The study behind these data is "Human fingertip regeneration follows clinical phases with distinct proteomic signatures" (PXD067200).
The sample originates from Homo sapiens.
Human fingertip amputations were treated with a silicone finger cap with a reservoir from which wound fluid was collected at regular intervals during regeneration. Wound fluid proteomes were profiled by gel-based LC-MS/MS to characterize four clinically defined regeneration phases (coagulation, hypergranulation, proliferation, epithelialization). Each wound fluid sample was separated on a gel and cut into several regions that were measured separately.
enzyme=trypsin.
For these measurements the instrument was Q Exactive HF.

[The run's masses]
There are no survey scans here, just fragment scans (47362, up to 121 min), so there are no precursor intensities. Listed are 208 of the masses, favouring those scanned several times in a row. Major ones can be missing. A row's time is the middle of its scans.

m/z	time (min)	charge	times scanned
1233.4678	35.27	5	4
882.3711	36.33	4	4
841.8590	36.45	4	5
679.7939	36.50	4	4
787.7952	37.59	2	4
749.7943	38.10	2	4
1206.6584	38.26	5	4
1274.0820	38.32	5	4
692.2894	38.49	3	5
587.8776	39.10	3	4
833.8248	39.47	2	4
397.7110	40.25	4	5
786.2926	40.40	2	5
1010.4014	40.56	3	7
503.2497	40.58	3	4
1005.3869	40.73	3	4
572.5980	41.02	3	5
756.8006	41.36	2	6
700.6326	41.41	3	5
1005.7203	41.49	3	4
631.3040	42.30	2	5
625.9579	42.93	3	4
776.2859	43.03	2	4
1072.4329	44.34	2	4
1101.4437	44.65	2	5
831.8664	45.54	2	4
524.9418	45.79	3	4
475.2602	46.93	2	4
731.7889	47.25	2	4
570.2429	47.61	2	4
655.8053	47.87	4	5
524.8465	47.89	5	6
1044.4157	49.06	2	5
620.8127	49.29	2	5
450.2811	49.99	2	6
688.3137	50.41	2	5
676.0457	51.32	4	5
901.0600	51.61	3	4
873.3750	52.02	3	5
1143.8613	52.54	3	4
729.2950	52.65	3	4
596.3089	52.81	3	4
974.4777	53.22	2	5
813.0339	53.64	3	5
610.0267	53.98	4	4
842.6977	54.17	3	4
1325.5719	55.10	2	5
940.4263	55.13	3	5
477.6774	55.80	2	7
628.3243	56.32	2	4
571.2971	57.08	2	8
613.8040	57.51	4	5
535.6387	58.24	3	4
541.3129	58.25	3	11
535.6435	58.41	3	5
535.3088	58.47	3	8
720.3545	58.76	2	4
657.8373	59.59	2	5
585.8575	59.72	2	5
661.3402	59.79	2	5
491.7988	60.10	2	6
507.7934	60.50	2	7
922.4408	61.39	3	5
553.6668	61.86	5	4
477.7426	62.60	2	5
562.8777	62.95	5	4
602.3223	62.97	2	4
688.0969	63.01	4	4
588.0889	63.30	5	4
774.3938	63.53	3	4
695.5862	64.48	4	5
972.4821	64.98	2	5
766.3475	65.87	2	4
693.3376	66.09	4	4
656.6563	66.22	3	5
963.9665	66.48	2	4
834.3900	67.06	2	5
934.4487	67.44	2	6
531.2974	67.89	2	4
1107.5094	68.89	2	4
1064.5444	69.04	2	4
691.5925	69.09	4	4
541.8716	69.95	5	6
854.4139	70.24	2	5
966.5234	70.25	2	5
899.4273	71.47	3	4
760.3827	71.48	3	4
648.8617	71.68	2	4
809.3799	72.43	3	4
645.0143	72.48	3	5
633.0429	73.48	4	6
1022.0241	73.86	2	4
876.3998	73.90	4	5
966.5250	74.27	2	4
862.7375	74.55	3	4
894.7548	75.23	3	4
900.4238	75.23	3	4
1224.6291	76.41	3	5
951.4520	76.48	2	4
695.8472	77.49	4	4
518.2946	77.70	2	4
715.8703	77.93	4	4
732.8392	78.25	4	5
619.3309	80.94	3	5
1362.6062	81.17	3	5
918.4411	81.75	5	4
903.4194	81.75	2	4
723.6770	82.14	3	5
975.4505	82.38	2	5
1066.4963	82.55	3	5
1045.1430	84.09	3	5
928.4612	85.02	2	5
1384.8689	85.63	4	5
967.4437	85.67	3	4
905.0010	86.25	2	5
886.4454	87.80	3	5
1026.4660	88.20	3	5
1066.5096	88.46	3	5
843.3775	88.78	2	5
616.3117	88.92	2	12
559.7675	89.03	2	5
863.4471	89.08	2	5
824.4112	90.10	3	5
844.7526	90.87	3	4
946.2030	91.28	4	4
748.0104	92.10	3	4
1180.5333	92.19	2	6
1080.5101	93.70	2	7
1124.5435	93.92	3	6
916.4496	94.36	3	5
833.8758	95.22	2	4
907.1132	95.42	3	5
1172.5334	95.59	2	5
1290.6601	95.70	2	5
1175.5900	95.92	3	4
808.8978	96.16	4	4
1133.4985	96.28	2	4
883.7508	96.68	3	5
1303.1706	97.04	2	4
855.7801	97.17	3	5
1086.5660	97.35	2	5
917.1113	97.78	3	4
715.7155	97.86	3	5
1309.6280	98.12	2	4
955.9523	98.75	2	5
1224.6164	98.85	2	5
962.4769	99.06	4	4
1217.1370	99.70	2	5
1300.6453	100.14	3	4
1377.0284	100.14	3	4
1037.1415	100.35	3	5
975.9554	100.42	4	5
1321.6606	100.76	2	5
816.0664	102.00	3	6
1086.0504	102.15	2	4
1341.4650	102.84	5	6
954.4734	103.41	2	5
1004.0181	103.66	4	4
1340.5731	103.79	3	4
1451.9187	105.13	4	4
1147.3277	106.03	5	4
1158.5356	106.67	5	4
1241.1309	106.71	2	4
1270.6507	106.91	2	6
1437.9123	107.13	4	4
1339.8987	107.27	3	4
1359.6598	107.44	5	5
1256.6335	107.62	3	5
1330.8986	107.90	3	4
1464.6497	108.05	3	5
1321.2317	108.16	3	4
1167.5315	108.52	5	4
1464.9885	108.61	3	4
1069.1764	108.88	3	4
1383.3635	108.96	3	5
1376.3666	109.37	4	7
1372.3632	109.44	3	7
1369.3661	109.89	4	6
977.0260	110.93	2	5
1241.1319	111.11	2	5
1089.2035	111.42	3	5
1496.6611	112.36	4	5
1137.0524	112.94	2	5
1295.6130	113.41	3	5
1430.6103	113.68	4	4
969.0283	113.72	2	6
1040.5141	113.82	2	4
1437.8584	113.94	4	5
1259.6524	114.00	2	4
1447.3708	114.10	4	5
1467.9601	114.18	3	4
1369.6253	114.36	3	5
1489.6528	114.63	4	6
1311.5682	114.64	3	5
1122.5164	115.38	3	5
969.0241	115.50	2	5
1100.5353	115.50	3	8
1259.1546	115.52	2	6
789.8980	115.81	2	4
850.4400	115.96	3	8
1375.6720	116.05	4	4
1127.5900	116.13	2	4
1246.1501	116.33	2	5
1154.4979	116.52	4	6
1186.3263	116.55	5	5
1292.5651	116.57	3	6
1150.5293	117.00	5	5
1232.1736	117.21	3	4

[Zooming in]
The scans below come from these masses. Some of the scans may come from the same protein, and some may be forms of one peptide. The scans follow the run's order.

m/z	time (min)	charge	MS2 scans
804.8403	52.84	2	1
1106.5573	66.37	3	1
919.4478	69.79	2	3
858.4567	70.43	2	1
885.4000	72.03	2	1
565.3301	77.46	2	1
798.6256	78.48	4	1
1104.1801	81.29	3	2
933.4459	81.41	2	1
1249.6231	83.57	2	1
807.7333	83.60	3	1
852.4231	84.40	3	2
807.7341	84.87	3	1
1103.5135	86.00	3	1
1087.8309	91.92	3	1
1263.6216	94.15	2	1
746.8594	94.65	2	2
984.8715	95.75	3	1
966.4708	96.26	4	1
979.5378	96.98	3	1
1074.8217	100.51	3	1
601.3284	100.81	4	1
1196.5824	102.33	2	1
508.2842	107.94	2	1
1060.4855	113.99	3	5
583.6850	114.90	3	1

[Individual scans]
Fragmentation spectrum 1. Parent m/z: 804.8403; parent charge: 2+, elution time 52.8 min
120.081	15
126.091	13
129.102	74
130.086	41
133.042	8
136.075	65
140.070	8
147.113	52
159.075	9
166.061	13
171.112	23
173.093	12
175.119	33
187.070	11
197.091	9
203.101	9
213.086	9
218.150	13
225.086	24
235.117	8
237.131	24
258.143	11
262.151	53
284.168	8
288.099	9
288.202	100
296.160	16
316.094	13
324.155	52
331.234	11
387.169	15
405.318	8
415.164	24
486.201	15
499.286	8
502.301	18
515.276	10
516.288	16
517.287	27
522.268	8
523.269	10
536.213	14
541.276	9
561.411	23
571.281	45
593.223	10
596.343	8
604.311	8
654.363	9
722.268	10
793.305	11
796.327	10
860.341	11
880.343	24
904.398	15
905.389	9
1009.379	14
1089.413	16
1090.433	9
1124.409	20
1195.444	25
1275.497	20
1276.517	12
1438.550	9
Possible sequences:
1. K(+42.01)YWNDC(+57.02)EPPDSR, 60%
2. (+42.01)-KYWNDC(+57.02)EPPDSR, 25%
3. another sequence or form, 15%
These differ only in where the modification sits.
What each peak is under the best match:
175.119: y1
262.151: y2
571.281: y5
860.341: y7
1089.413: y9
1275.497: y10
1438.550: y11
536.213: y9-H2O²⁺
796.327: precursor-NH3²⁺
324.155: int. EPP
126.091: Imm-K(ac)-NH3
133.042: Imm-C(cam)
136.075: Imm-Y

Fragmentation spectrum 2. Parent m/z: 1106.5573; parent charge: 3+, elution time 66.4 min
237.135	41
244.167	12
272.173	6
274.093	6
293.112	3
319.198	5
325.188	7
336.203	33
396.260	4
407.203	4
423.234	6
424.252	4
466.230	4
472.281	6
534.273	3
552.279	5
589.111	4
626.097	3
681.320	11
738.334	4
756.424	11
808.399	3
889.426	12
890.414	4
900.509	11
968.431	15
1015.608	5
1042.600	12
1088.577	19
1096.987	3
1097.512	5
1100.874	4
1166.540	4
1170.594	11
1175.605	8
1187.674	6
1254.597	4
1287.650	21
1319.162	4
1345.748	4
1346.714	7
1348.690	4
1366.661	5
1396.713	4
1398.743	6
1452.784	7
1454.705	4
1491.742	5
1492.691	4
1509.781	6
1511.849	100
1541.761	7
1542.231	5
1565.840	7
Possible sequences:
1. VHVSEEGTEPEAM(+15.99)LQVLGPKPALPAGTEDTAK, 90%
What each peak is:
319.198: y3
889.426: y9
1170.594: y12
1452.784: y15
1565.840: y16
1175.605: y23²⁺
1319.162: y26²⁺
1491.742: y29²⁺
237.135: b2
336.203: b3
423.234: b4
552.279: b5
681.320: b6
738.334: b7
968.431: b9
534.273: b5-H2O
1541.761: b30-H2O²⁺
1542.231: b30-NH3²⁺
1100.874: precursor-NH3³⁺
396.260: int. LGPK

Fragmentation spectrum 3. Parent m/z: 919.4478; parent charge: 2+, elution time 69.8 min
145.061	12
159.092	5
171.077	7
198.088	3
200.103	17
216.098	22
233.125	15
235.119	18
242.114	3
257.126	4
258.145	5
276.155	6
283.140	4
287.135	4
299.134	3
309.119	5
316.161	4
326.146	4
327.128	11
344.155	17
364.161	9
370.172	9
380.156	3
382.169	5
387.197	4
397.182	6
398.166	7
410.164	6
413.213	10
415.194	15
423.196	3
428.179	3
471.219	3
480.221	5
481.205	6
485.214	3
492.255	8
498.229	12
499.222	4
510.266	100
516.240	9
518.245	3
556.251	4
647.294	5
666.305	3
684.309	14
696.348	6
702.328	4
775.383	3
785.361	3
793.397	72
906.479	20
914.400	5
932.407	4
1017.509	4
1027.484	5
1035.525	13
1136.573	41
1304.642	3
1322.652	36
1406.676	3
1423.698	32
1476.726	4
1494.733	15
Possible sequences:
1. SGAQATWTELPWPHEK, 99%
What each peak is:
276.155: y2
413.213: y3
510.266: y4
696.348: y5
793.397: y6
906.479: y7
1035.525: y8
1136.573: y9
1322.652: y10
1423.698: y11
1494.733: y12
145.061: b2
216.098: b3
344.155: b4
415.194: b5
516.240: b6
932.407: b9
258.145: y2-H2O
492.255: y4-H2O
775.383: y6-H2O
1017.509: y8-H2O
1304.642: y10-H2O
1406.676: y11-NH3
1476.726: y12-H2O
198.088: b3-H2O
326.146: b4-H2O
327.128: b4-NH3
397.182: b5-H2O
398.166: b5-NH3
498.229: b6-H2O
684.309: b7-H2O
785.361: b8-H2O
914.400: b9-H2O
1027.484: b10-H2O
316.161: a4
387.197: a5
200.103: int. AQ
235.119: int. PH
257.126: int. GAQ
364.161: int. PHE
647.294: int. PWPHE
159.092: Imm-W

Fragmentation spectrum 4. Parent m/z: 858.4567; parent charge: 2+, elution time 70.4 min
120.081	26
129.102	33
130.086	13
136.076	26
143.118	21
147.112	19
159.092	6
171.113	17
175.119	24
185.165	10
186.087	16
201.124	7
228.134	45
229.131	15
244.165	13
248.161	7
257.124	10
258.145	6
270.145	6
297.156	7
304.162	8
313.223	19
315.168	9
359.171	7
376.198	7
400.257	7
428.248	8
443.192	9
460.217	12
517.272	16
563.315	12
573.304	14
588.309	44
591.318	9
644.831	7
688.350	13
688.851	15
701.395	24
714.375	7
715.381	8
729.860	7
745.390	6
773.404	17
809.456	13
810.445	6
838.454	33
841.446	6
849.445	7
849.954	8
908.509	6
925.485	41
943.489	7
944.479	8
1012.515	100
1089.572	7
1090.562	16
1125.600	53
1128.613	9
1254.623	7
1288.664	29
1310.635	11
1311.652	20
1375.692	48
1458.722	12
Possible sequences:
1. GLGLSYLSSHIANVER, 99%
What each peak is:
175.119: y1
304.162: y2
517.272: y4
588.309: y5
701.395: y6
838.454: y7
925.485: y8
1012.515: y9
1125.600: y10
1288.664: y11
644.831: y11²⁺
1375.692: y12
688.350: y12²⁺
773.404: y14²⁺
171.113: b2
228.134: b3
428.248: b5
591.318: b6
1128.613: b11
573.304: b6-H2O
143.118: a2
400.257: a5
563.315: a6
849.445: precursor-H2O²⁺
186.087: int. AN
201.124: int. LS
258.145: int. GLS
136.076: Imm-Y
688.851: y12²⁺ isotope
849.954: precursor-H2O²⁺ isotope

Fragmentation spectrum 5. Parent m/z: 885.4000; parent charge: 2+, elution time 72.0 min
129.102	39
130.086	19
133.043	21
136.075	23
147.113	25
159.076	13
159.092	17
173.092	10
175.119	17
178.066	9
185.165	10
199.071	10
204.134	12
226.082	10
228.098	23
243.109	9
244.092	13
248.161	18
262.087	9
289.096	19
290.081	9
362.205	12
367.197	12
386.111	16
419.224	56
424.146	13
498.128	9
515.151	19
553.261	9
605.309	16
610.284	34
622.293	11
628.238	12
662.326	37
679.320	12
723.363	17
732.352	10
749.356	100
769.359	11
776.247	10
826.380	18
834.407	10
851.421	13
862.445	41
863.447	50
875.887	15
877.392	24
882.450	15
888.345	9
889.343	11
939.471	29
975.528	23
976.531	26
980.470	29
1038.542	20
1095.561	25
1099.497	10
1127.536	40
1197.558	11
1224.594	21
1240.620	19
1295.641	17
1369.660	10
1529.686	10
Possible sequences:
1. GEC(+57.02)QAEGVLFFQGD(+57.02)R, 35%
2. another sequence or form, 65%
What each peak is:
175.119: y1
679.320: y5
826.380: y6
939.471: y7
1038.542: y8
1095.561: y9
1224.594: y10
1295.641: y11
159.076: a2
133.043: Imm-C(cam)

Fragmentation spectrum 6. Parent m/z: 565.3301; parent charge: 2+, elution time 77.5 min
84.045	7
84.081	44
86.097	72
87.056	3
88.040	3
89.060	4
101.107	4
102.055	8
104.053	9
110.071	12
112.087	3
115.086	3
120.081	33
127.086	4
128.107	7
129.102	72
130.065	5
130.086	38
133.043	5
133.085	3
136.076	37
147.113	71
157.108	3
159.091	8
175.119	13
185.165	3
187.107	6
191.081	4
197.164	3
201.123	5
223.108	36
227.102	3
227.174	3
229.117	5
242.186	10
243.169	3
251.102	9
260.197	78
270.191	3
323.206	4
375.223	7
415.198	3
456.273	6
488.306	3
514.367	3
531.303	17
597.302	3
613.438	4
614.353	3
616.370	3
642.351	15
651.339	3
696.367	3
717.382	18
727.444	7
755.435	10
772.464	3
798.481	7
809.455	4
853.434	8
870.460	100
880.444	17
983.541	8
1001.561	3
Possible sequences:
1. RLWWLDLK, 99%
What each peak is:
147.113: y1
260.197: y2
375.223: y3
488.306: y4
270.191: b2
456.273: b3
642.351: b4
755.435: b5
870.460: b6
983.541: b7
129.102: y1-H2O
130.086: y1-NH3
242.186: y2-H2O
243.169: y2-NH3
853.434: b6-NH3
614.353: a4
727.444: a5
201.123: int. LD-CO
229.117: int. LD
415.198: int. WLD
84.081: Imm-K-NH3
86.097: Imm-L/I
88.040: Imm-D
101.107: Imm-K
112.087: Imm-R-NH3
159.091: Imm-W

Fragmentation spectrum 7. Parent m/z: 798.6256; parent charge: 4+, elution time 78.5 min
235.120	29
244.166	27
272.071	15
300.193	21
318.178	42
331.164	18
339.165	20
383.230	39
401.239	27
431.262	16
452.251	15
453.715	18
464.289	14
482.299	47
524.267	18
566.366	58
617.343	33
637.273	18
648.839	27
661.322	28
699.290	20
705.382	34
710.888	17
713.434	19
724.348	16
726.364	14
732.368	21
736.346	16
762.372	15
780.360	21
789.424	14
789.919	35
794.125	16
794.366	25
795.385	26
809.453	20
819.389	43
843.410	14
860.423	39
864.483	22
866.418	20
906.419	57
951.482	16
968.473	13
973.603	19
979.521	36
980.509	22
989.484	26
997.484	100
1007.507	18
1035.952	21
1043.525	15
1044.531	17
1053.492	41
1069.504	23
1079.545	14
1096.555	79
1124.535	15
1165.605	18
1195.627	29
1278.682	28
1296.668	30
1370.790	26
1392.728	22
Possible sequences:
1. (+43.01)-C(+57.02)SPHLVLSALTSDNHGATYAFSGTHYWR, 30%
2. another sequence or form, 70%
What each peak is:
524.267: y3
661.322: y4
331.164: y4²⁺
762.372: y5
819.389: y6
906.419: y7
453.715: y7²⁺
1053.492: y8
1124.535: y9
1035.952: y18²⁺
794.125: precursor-H2O⁴⁺
794.366: precursor-NH3⁴⁺

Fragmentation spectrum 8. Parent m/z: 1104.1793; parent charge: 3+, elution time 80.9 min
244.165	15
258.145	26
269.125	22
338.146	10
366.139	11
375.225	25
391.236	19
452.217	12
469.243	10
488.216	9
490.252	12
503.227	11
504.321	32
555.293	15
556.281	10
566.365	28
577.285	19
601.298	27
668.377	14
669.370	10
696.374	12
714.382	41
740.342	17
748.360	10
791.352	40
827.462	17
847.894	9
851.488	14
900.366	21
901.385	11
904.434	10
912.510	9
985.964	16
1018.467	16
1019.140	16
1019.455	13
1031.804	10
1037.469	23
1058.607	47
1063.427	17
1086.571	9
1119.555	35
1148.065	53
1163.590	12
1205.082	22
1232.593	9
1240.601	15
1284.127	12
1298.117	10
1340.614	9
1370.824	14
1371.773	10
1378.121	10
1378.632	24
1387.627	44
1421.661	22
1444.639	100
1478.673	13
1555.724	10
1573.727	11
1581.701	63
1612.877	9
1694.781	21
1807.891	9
Possible sequences:
1. SLGPNSC(+57.02)S(+27.99)ANGPGLYLIHGPNLYC(+57.02)YSDVEK, 85%
2. another sequence or form, 15%
What each peak is:
375.225: y3
490.252: y4
577.285: y5
740.342: y6
900.366: y7
1063.427: y8
1387.627: y11
1444.639: y12
1581.701: y13
791.352: y13²⁺
1694.781: y14
847.894: y14²⁺
1807.891: y15
904.434: y15²⁺
985.964: y16²⁺
1119.555: y19²⁺
1148.065: y20²⁺
1205.082: y21²⁺
1240.601: y22²⁺
1298.117: y23²⁺
1378.121: y24²⁺
1421.661: y25²⁺
1478.673: y26²⁺
1018.467: y27³⁺
1555.724: y28²⁺
1037.469: y28³⁺
258.145: b3
469.243: b5
556.281: b6
1340.614: b14
452.217: b5-NH3
1573.727: b29-H2O²⁺
269.125: int. GPN
1378.632: y24²⁺ isotope

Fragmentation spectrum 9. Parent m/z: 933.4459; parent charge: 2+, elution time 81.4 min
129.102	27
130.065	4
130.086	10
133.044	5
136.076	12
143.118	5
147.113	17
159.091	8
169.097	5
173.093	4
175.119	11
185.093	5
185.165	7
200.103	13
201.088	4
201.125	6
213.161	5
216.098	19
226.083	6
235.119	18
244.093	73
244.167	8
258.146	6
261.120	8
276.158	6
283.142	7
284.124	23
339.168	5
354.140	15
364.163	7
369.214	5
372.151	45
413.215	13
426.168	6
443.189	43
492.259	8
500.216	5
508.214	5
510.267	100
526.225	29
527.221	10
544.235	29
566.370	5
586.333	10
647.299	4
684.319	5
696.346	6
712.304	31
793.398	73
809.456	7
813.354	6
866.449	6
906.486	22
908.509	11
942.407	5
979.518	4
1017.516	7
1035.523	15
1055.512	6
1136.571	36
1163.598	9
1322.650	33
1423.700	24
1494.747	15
Against scan 3, this peptide measures about 28.00 Da heavier. The peaks in common include that scan's y5, y6, y7, y8, y9, y10, y11 and y12. Moved by the same mass: that scan's b3 to 244.093, b4 to 372.151, b5 to 443.189, b6 to 544.235.
Possible sequences:
1. (+27.99)-SGAQATWTELPWPHEK, 55%
2. S(+27.99)GAQATWTELPWPHEK, 30%
These differ only in where the modification sits.
What each peak is under the best match:
147.113: y1
276.158: y2
413.215: y3
510.267: y4
696.346: y5
793.398: y6
906.486: y7
1035.523: y8
1136.571: y9
1322.650: y10
1423.700: y11
1494.747: y12
244.093: b3
372.151: b4
443.189: b5
544.235: b6
129.102: y1-H2O
130.086: y1-NH3
258.146: y2-H2O
492.259: y4-H2O
1017.516: y8-H2O
226.083: b3-H2O
354.140: b4-H2O
526.225: b6-H2O
712.304: b7-H2O
813.354: b8-H2O
216.098: a3
173.093: int. AT
200.103: int. AQ
235.119: int. PH
364.163: int. PHE
159.091: Imm-W

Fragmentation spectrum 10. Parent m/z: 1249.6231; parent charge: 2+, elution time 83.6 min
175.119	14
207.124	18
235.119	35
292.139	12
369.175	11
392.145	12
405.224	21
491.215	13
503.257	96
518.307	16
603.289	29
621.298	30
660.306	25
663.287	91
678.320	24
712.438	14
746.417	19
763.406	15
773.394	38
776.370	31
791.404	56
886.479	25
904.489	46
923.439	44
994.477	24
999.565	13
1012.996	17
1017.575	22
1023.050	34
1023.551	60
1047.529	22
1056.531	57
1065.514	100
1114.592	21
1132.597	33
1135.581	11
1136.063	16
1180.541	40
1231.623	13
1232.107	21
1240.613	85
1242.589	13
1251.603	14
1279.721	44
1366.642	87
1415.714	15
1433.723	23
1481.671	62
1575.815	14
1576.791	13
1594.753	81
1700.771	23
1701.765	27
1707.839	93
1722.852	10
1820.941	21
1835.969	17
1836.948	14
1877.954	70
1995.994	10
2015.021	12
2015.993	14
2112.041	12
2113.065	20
Possible sequences:
1. EVGTPHGIILDSVDAAFIC(+57.02)PGSSR, 99%
What each peak is:
175.119: y1
503.257: y5
663.287: y6
776.370: y7
923.439: y8
994.477: y9
1065.514: y10
1180.541: y11
1366.642: y13
1481.671: y14
1594.753: y15
1707.839: y16
1820.941: y17
1877.954: y18
2015.021: y19
2112.041: y20
1056.531: y20²⁺
621.298: b6
678.320: b7
791.404: b8
904.489: b9
1017.575: b10
1132.597: b11
1433.723: b14
1575.815: b16
1722.852: b17
1835.969: b18
1995.994: b19
1047.529: y20-H2O²⁺
369.175: b4-H2O
603.289: b6-H2O
660.306: b7-H2O
773.394: b8-H2O
886.479: b9-H2O
999.565: b10-H2O
1114.592: b11-H2O
1415.714: b14-H2O
763.406: a8
1240.613: precursor-H2O²⁺
207.124: int. PH-CO
235.119: int. PH
292.139: int. PHG
405.224: int. PHGI
518.307: int. PHGII

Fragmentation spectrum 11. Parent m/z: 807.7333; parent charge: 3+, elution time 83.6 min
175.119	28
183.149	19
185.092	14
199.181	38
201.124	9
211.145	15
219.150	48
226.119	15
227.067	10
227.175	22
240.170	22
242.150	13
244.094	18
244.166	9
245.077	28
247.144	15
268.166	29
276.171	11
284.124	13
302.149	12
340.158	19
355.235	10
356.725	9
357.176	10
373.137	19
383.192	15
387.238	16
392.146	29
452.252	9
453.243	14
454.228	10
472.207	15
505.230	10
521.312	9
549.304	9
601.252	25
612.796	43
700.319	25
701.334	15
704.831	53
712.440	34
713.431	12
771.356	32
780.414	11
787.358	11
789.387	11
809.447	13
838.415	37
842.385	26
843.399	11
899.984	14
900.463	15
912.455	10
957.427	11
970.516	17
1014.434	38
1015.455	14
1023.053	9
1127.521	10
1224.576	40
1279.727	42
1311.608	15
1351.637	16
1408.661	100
Possible sequences:
1. LLQDEFPGIPSPLD(+57.02)AAVEC(+57.02)HR, 75%
2. another sequence or form, 25%
What each peak is:
175.119: y1
472.207: y3
601.252: y4
700.319: y5
771.356: y6
842.385: y7
1014.434: y8
1127.521: y9
1224.576: y10
612.796: y10²⁺
1311.608: y11
1408.661: y12
704.831: y12²⁺
838.415: y15²⁺
227.175: b2
355.235: b3
452.252: b4-H2O
199.181: a2
183.149: int. IP-CO
185.092: int. PS
211.145: int. IP
227.067: int. DE-H2O
242.150: int. LQ
244.094: int. QD
245.077: int. DE
268.166: int. PGI
302.149: int. FPG
357.176: int. LQD
373.137: int. QDE
383.192: int. PLD(+57.02)
392.146: int. DEF
454.228: int. PLD(+57.02)A
549.304: int. PGIPSP

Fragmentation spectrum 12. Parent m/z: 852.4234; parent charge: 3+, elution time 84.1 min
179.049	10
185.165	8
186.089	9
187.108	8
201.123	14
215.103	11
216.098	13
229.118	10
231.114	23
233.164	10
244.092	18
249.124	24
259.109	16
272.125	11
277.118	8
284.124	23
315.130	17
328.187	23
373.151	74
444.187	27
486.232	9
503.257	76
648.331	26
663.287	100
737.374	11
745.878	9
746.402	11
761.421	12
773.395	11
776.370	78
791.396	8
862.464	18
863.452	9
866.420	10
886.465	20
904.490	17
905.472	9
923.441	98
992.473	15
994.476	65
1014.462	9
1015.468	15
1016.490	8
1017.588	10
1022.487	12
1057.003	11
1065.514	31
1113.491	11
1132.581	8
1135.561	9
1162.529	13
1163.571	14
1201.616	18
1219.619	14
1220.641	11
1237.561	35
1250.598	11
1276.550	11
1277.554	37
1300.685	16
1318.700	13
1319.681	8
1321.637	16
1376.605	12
Compared with scan 10, this peptide measures about 57.02 Da heavier. Shared peaks include scan 10's b9, y5, y6, y7, y8, y9 and y10. Shifted by that mass: that scan's y11 to 1237.561.
Possible sequences:
1. EVGTPHGIILDSVD(+57.02)AAFIC(+57.02)PGSSR, 90%
What each peak is:
503.257: y5
663.287: y6
776.370: y7
923.441: y8
994.476: y9
1065.514: y10
1237.561: y11
1135.561: y21²⁺
229.118: b2
904.490: b9
1318.700: b13
745.878: b14²⁺
486.232: y5-NH3
773.395: b8-H2O
1201.616: b12-H2O
1300.685: b13-H2O
201.123: a2
187.108: int. SV
216.098: int. D(+57.02)A-CO
244.092: int. D(+57.02)A
272.125: int. VD(+57.02)
315.130: int. D(+57.02)AA

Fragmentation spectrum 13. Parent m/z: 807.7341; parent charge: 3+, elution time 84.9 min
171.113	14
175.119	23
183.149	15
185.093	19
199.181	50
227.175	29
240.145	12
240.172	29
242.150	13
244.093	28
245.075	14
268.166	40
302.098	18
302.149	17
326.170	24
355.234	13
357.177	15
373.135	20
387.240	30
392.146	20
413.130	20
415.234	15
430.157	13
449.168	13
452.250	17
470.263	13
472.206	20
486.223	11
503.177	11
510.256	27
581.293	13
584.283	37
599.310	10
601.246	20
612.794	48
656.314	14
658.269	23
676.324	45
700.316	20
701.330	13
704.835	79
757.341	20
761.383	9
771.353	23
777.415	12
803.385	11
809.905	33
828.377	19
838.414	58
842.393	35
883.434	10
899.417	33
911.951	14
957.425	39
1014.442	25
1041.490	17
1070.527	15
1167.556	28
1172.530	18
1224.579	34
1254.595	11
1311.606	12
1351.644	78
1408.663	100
Possible sequences:
1. LLQDEFPGIPSPLDAAVE(+57.02)C(+57.02)HR, 35%
2. LLQDEFPGIPSPLD(+57.02)AAVEC(+57.02)HR, 30%
3. another sequence or form, 35%
These differ only in where the modification sits.
What each peak is under the best match:
175.119: y1
472.206: y3
658.269: y4
757.341: y5
828.377: y6
899.417: y7
1014.442: y8
1224.579: y10
612.794: y10²⁺
1311.606: y11
656.314: y11²⁺
1408.663: y12
704.835: y12²⁺
761.383: y13²⁺
838.414: y15²⁺
911.951: y16²⁺
227.175: b2
355.234: b3
470.263: b4
599.310: b5
452.250: b4-H2O
581.293: b5-H2O
199.181: a2
171.113: int. GI
185.093: int. PS
242.150: int. LQ
244.093: int. QD
245.075: int. DE
268.166: int. PGI
302.149: int. FPG
326.170: int. PLD
357.177: int. LQD
373.135: int. QDE
392.146: int. DEF
415.234: int. FPGI
486.223: int. LQDE
510.256: int. PSPLD

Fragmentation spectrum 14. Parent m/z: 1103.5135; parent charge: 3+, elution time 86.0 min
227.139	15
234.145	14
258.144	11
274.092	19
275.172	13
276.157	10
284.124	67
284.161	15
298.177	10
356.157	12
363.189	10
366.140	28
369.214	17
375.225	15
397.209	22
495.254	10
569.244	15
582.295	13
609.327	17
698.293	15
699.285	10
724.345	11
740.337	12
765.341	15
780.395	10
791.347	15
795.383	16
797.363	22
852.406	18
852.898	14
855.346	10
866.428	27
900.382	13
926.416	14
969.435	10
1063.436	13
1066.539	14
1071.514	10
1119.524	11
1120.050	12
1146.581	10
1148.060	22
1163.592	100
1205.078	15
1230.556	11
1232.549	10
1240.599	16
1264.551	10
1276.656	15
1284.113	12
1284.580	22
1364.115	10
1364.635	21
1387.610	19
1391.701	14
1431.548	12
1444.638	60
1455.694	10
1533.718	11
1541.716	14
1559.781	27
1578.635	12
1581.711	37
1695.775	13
Relative to scan 8, this peptide measures about 2.00 Da lighter. Shared peaks include scan 8's y6, y8, y11, y12, y13, y13²⁺, y20²⁺ and y22²⁺.
Possible sequences:
1. (+26.02)-SLGPNSC(+57.02)SANGPGLYLIHGPNLYC(+57.02)YSDVEK, 85%
2. another sequence or form, 15%
What each peak is:
276.157: y2
375.225: y3
740.337: y6
1063.436: y8
1387.610: y11
1444.638: y12
1581.711: y13
791.347: y13²⁺
1148.060: y20²⁺
1240.599: y22²⁺
1284.113: y23²⁺
1364.115: y24²⁺
1541.716: y28²⁺
227.139: b2
284.161: b3
495.254: b5
582.295: b6
900.382: b9
1205.078: b23²⁺
258.144: y2-H2O
356.157: int. GPNS

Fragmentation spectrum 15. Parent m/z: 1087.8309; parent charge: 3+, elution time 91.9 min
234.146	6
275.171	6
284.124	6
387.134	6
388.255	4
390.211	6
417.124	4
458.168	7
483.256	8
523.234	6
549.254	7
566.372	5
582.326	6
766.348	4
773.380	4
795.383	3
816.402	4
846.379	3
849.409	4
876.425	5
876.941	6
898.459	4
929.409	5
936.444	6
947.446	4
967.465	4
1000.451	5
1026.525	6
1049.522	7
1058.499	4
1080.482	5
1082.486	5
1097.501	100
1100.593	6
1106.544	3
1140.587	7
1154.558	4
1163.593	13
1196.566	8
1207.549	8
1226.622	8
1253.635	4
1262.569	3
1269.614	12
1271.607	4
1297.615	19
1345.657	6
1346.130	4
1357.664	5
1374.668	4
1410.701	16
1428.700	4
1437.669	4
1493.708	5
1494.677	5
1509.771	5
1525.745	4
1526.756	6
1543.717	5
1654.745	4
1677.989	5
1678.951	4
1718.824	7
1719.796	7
Possible sequences: no reliable match

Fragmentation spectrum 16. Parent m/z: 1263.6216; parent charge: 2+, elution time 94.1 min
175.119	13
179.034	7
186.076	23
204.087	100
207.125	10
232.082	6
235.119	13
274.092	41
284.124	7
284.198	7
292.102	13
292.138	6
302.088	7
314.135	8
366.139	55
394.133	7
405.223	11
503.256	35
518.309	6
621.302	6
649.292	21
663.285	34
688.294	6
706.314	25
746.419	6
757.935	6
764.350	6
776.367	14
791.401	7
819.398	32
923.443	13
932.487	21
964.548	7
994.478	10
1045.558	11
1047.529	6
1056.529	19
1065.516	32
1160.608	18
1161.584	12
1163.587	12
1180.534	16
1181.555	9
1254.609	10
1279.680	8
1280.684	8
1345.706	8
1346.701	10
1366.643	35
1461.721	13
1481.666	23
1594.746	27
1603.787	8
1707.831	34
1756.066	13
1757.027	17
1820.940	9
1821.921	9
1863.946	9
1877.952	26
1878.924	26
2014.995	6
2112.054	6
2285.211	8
Compared with scan 10, this peptide measures about 28.00 Da heavier. The peaks in common include scan 10's y14, y15, y16, y17, y18, y19, y20 and y20²⁺. Shifted by that mass: scan 10's b6 to 649.292, b7 to 706.314, b8 to 819.398, b9 to 932.487, b10 to 1045.558.
Possible sequences:
1. (+27.99)-EVGTPHGIILDSVDAAFIC(+57.02)PGSSR, 50%
2. EVGT(+27.99)PHGIILDSVDAAFIC(+57.02)PGSSR, 20%
3. another sequence or form, 30%
These differ only in where the modification sits.
What each peak is under the best match:
175.119: y1
503.256: y5
663.285: y6
776.367: y7
923.443: y8
994.478: y9
1065.516: y10
1180.534: y11
1366.643: y13
1481.666: y14
1594.746: y15
1707.831: y16
1820.940: y17
1877.952: y18
2014.995: y19
2112.054: y20
1056.529: y20²⁺
314.135: b3
649.292: b6
706.314: b7
819.398: b8
932.487: b9
1045.558: b10
1160.608: b11
1346.701: b13
1461.721: b14
1603.787: b16
1863.946: b18
1047.529: y20-H2O²⁺
688.294: b7-H2O
621.302: a6
791.401: a8
1254.609: precursor-H2O²⁺
207.125: int. PH-CO
235.119: int. PH
284.198: int. GII
292.138: int. PHG
405.223: int. PHGI
518.309: int. PHGII

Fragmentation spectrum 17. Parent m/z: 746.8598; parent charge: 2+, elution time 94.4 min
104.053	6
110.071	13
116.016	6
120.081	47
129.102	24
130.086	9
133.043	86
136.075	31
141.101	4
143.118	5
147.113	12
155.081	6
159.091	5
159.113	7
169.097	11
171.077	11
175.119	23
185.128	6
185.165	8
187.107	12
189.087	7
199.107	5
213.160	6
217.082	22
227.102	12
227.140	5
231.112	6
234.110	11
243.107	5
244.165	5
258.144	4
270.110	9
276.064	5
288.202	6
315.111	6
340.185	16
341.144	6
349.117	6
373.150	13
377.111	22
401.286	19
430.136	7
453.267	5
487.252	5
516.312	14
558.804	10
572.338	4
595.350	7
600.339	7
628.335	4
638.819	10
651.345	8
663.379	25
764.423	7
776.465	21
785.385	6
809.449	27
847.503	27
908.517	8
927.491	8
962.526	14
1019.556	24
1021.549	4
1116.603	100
Possible sequences:
1. TDC(+57.02)PGDALFDLLR, 99%
What each peak is:
175.119: y1
288.202: y2
401.286: y3
516.312: y4
663.379: y5
776.465: y6
847.503: y7
962.526: y8
1019.556: y9
1116.603: y10
558.804: y10²⁺
638.819: y11²⁺
217.082: b2
377.111: b3
189.087: a2
349.117: a3
155.081: int. PG
185.128: int. AL
270.110: int. PGD
276.064: int. DC(+57.02)
315.111: int. C(+57.02)PG
341.144: int. PGDA
430.136: int. DC(+57.02)PG
120.081: Imm-F
133.043: Imm-C(cam)

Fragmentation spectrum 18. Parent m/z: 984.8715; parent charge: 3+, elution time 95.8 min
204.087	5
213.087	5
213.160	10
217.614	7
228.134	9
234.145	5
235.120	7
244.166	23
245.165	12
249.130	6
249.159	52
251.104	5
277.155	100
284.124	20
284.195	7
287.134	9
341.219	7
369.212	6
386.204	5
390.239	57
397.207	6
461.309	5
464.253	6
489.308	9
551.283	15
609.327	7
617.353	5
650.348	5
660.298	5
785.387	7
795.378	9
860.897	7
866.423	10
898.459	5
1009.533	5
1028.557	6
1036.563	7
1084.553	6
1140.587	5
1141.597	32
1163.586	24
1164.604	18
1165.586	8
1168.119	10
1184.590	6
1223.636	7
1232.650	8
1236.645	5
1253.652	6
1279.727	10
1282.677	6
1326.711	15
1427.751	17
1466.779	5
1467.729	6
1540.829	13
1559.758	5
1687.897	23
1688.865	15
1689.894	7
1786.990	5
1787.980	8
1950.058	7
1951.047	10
Possible sequences:
1. LYLVQGTQVYVFLTK(+58.01)GGYTLVSGYPK, 35%
2. another sequence or form, 65%
What each peak is:
244.166: y2
464.253: y4
551.283: y5
650.348: y6
1084.553: y10
1141.597: y11
1688.865: y15
1787.980: y16
1951.047: y17
1232.650: y22²⁺
277.155: b2
390.239: b3
489.308: b4
617.353: b5
1009.533: y9-H2O
1223.636: y22-H2O²⁺
1236.645: b22-NH3²⁺
249.159: a2
461.309: a4
213.160: int. LV
228.134: int. VQ
287.134: int. QGT
341.219: int. LVQ
386.204: int. VQGT

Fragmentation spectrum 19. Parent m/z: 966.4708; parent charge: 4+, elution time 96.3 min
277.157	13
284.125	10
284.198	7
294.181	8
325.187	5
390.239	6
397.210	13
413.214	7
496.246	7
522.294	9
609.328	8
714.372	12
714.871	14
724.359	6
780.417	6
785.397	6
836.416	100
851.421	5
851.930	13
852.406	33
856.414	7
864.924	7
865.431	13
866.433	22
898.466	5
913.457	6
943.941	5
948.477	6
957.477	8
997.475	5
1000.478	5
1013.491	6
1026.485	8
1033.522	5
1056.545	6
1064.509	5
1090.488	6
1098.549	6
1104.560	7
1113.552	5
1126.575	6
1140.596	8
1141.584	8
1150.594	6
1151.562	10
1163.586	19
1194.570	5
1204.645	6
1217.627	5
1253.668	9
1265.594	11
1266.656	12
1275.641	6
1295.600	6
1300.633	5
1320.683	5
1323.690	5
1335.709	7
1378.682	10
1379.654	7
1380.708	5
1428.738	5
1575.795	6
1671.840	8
Possible sequences: unidentified

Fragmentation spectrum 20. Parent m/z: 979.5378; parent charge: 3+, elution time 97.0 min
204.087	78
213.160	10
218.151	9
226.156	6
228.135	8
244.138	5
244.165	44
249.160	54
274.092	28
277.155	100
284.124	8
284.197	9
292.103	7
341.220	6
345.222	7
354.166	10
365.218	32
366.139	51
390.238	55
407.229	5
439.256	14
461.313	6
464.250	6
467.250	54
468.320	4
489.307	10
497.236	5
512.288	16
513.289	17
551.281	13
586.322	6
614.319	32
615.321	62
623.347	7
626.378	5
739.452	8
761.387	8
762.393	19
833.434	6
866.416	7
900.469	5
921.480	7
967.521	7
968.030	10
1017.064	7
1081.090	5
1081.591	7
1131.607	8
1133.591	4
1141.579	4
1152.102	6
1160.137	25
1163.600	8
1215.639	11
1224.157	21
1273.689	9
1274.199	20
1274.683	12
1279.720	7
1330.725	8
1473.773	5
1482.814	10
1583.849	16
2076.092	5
Possible sequences: not identified

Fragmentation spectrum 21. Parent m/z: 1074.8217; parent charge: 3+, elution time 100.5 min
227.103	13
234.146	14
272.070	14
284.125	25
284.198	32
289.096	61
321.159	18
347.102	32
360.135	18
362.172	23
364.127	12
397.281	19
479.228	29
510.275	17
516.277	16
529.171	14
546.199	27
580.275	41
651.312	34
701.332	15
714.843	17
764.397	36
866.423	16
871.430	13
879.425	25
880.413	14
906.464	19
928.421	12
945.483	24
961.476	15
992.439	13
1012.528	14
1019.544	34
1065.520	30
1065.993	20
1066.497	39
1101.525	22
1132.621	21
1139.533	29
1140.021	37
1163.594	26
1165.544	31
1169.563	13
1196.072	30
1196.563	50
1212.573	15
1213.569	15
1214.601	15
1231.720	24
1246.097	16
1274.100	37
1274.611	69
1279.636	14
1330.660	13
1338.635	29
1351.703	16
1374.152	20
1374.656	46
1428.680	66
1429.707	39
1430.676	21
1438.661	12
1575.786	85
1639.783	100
Possible sequences:
1. GEC(+57.02)QAEGVLFFQGDREWFWDLAT(+27.99)GTM(+15.99)K, 20%
2. GEC(+57.02)QAEGVLFFQGDREWFWDLATGT(+27.99)M(+15.99)K, 15%
3. another sequence or form, 65%
These differ only in where the modification sits.
What each peak is under the best match:
880.413: y8
1066.497: y9
1213.569: y10
1140.021: y18²⁺
1196.563: y19²⁺
1246.097: y20²⁺
1274.611: y21²⁺
1374.656: y23²⁺
1438.661: y24²⁺
347.102: b3
546.199: b5
529.171: b5-NH3
360.135: int. C(+57.02)QA

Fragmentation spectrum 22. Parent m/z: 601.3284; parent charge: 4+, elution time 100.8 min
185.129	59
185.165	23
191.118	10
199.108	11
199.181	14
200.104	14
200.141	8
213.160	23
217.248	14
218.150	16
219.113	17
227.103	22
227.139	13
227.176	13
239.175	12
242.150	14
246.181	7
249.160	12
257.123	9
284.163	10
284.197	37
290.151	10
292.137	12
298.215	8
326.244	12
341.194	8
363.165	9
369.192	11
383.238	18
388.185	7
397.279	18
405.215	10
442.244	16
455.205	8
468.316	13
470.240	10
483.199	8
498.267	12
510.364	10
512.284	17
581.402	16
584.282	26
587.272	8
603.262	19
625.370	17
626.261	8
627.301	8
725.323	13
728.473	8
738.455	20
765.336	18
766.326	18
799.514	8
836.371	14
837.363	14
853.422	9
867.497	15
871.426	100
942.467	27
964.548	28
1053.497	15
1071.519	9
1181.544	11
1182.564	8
Possible sequences: unknown

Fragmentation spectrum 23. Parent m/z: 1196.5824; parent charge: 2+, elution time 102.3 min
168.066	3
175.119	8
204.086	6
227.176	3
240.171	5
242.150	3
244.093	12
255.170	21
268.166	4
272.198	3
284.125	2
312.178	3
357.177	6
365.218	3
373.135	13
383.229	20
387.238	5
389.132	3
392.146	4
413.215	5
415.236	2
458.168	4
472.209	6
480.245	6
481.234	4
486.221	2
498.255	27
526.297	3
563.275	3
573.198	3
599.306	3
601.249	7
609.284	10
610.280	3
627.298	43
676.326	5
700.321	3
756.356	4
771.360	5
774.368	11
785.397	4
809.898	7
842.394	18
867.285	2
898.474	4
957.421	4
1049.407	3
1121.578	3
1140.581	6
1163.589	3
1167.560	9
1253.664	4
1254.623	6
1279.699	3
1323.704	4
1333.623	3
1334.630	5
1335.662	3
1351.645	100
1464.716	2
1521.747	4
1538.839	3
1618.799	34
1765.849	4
Possible sequences:
1. (+27.99)-LLQDEFPGIPSPLDAAVEC(+57.02)HR, 85%
2. another sequence or form, 15%
What each peak is:
175.119: y1
312.178: y2
472.209: y3
601.249: y4
700.321: y5
771.360: y6
842.394: y7
957.421: y8
1167.560: y10
1351.645: y12
676.326: y12²⁺
1464.716: y13
1521.747: y14
1618.799: y15
809.898: y15²⁺
255.170: b2
383.229: b3
498.255: b4
627.298: b5
774.368: b6
1333.623: y12-H2O
365.218: b3-H2O
480.245: b4-H2O
481.234: b4-NH3
609.284: b5-H2O
756.356: b6-H2O
227.176: a2
599.306: a5
242.150: int. LQ
244.093: int. QD
268.166: int. PGI
357.177: int. LQD
373.135: int. QDE
392.146: int. DEF
415.236: int. FPGI
486.221: int. LQDE

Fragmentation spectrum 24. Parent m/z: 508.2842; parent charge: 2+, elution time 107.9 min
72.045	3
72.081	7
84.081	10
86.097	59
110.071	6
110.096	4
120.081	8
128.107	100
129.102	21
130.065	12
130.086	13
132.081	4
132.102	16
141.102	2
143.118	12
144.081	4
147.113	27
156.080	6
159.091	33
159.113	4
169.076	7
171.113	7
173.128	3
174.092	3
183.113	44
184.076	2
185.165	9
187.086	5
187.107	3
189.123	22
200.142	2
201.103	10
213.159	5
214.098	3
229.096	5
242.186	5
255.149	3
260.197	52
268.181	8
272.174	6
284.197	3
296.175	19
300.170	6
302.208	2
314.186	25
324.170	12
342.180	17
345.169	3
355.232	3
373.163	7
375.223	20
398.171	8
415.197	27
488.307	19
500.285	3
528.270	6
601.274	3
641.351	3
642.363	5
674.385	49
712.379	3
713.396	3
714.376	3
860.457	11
Compared with scan 6, the neutral mass is about 114.09 Da lighter. The peaks in common include that scan's y1, y2, y3 and y4. Shifted by that mass: scan 6's b3 to 342.180 (b2 here).
Possible sequences:
1. (+42.01)-LWWLDLK, 85%
2. another sequence or form, 15%
What each peak is:
147.113: y1
260.197: y2
375.223: y3
488.307: y4
674.385: y5
860.457: y6
342.180: b2
129.102: y1-H2O
130.086: y1-NH3
242.186: y2-H2O
324.170: b2-H2O
128.107: a1
314.186: a2
272.174: int. WL-CO
300.170: int. WL
345.169: int. WW-CO
373.163: int. WW
415.197: int. WLD
601.274: int. WWLD
84.081: Imm-K-NH3
86.097: Imm-L/I
159.091: Imm-W

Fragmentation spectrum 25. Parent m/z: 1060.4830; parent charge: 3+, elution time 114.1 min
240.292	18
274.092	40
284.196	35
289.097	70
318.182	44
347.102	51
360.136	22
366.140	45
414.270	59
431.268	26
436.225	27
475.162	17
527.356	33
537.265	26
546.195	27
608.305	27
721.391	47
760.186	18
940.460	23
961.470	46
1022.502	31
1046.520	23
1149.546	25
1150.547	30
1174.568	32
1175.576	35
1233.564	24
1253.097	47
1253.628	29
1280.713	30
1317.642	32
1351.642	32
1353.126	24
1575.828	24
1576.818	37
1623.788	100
Possible sequences:
1. GEC(+57.02)QAEGVLFFQ(+0.98)GDREWFWDLATGTMK, 45%
2. GEC(+57.02)QAEGVLFFQGDREWFWDLATGTMK picked at isotope +1, 10%
3. another sequence or form, 45%
The 1 Da shift has two readings: isotope or deamidation.
What each peak is under the best match:
436.225: y4
537.265: y5
608.305: y6
721.391: y7
1022.502: y9
1253.097: y21²⁺
1317.642: y22²⁺
1353.126: y23²⁺
347.102: b3
475.162: b4
546.195: b5
1623.788: y13-NH3
360.136: int. C(+57.02)QA

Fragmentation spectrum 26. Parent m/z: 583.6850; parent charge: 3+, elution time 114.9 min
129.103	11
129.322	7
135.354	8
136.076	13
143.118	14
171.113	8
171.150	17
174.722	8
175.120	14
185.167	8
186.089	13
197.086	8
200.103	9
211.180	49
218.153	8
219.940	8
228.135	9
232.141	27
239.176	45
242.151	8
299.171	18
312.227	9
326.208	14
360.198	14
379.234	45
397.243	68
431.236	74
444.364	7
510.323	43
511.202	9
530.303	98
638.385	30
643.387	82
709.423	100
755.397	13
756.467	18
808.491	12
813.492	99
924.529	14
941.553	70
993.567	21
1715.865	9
Possible sequences:
1. (+26.02)-VLSALQAVQGLLVAQGR, 90%
What each peak is:
175.120: y1
232.141: y2
360.198: y3
431.236: y4
530.303: y5
643.387: y6
756.467: y7
813.492: y8
941.553: y9
239.176: b2
326.208: b3
397.243: b4
510.323: b5
638.385: b6
709.423: b7
808.491: b8
993.567: b10
924.529: y9-NH3
379.234: b4-H2O
211.180: a2
143.118: int. AV-CO
171.113: int. AV
186.089: int. QG
200.103: int. QA
228.135: int. VQ
242.151: int. LQ
299.171: int. QAV

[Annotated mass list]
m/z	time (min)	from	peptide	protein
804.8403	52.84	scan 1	K(+42.01)YWNDC(+57.02)EPPDSR (site uncertain)	HRG
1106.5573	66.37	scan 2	VHVSEEGTEPEAM(+15.99)LQVLGPKPALPAGTEDTAK	GSN
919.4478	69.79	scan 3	SGAQATWTELPWPHEK	HPX
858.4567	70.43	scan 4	GLGLSYLSSHIANVER	GSN
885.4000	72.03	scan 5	GEC(+57.02)QAEGVLFFQGD(+57.02)R (only a guess)	HPX, if the peptide is right
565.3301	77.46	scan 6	RLWWLDLK	HPX
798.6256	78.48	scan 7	(+43.01)-C(+57.02)SPHLVLSALTSDNHGATYAFSGTHYWR (only a guess)	HPX, if the peptide is right
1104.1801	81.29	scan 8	SLGPNSC(+57.02)S(+27.99)ANGPGLYLIHGPNLYC(+57.02)YSDVEK	HPX
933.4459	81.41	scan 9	(+27.99)-SGAQATWTELPWPHEK (site uncertain)	HPX
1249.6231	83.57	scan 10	EVGTPHGIILDSVDAAFIC(+57.02)PGSSR	HPX
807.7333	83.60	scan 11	LLQDEFPGIPSPLD(+57.02)AAVEC(+57.02)HR (uncertain)	HPX, if the peptide is right
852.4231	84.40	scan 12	EVGTPHGIILDSVD(+57.02)AAFIC(+57.02)PGSSR	HPX
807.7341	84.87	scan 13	LLQDEFPGIPSPLDAAVE(+57.02)C(+57.02)HR (only a guess)	HPX, if the peptide is right
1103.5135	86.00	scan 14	(+26.02)-SLGPNSC(+57.02)SANGPGLYLIHGPNLYC(+57.02)YSDVEK	HPX
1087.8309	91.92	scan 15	unassigned	-
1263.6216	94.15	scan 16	(+27.99)-EVGTPHGIILDSVDAAFIC(+57.02)PGSSR (uncertain)	HPX, if the peptide is right
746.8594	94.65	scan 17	TDC(+57.02)PGDALFDLLR	PGLYRP2
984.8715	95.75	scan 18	LYLVQGTQVYVFLTK(+58.01)GGYTLVSGYPK (only a guess)	HPX, if the peptide is right
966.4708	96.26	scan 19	unassigned	-
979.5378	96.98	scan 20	unassigned	-
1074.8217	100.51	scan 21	GEC(+57.02)QAEGVLFFQGDREWFWDLAT(+27.99)GTM(+15.99)K (only a guess)	HPX, if the peptide is right
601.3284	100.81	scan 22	unassigned	-
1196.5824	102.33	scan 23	(+27.99)-LLQDEFPGIPSPLDAAVEC(+57.02)HR	HPX
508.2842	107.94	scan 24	(+42.01)-LWWLDLK	HPX
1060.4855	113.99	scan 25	GEC(+57.02)QAEGVLFFQ(+0.98)GDREWFWDLATGTMK (only a guess)	HPX, if the peptide is right
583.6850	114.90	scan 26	(+26.02)-VLSALQAVQGLLVAQGR	AGT

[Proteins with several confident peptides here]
- Scans 2 and 4: 2 peptides of Gelsolin (GSN, P06396). These scans cover residues 258-289 and 404-419 of its 782 residues.
- Scans 3, 6, 8, 9, 10, 12, 14, 23 and 24: 6 peptides of Hemopexin (HPX, P02790). These scans cover residues 131-151, 348-371, 379-402 and 412-441 of its 462 residues. Scans 5, 7, 11, 13, 16, 18, 21 and 25 may belong here too.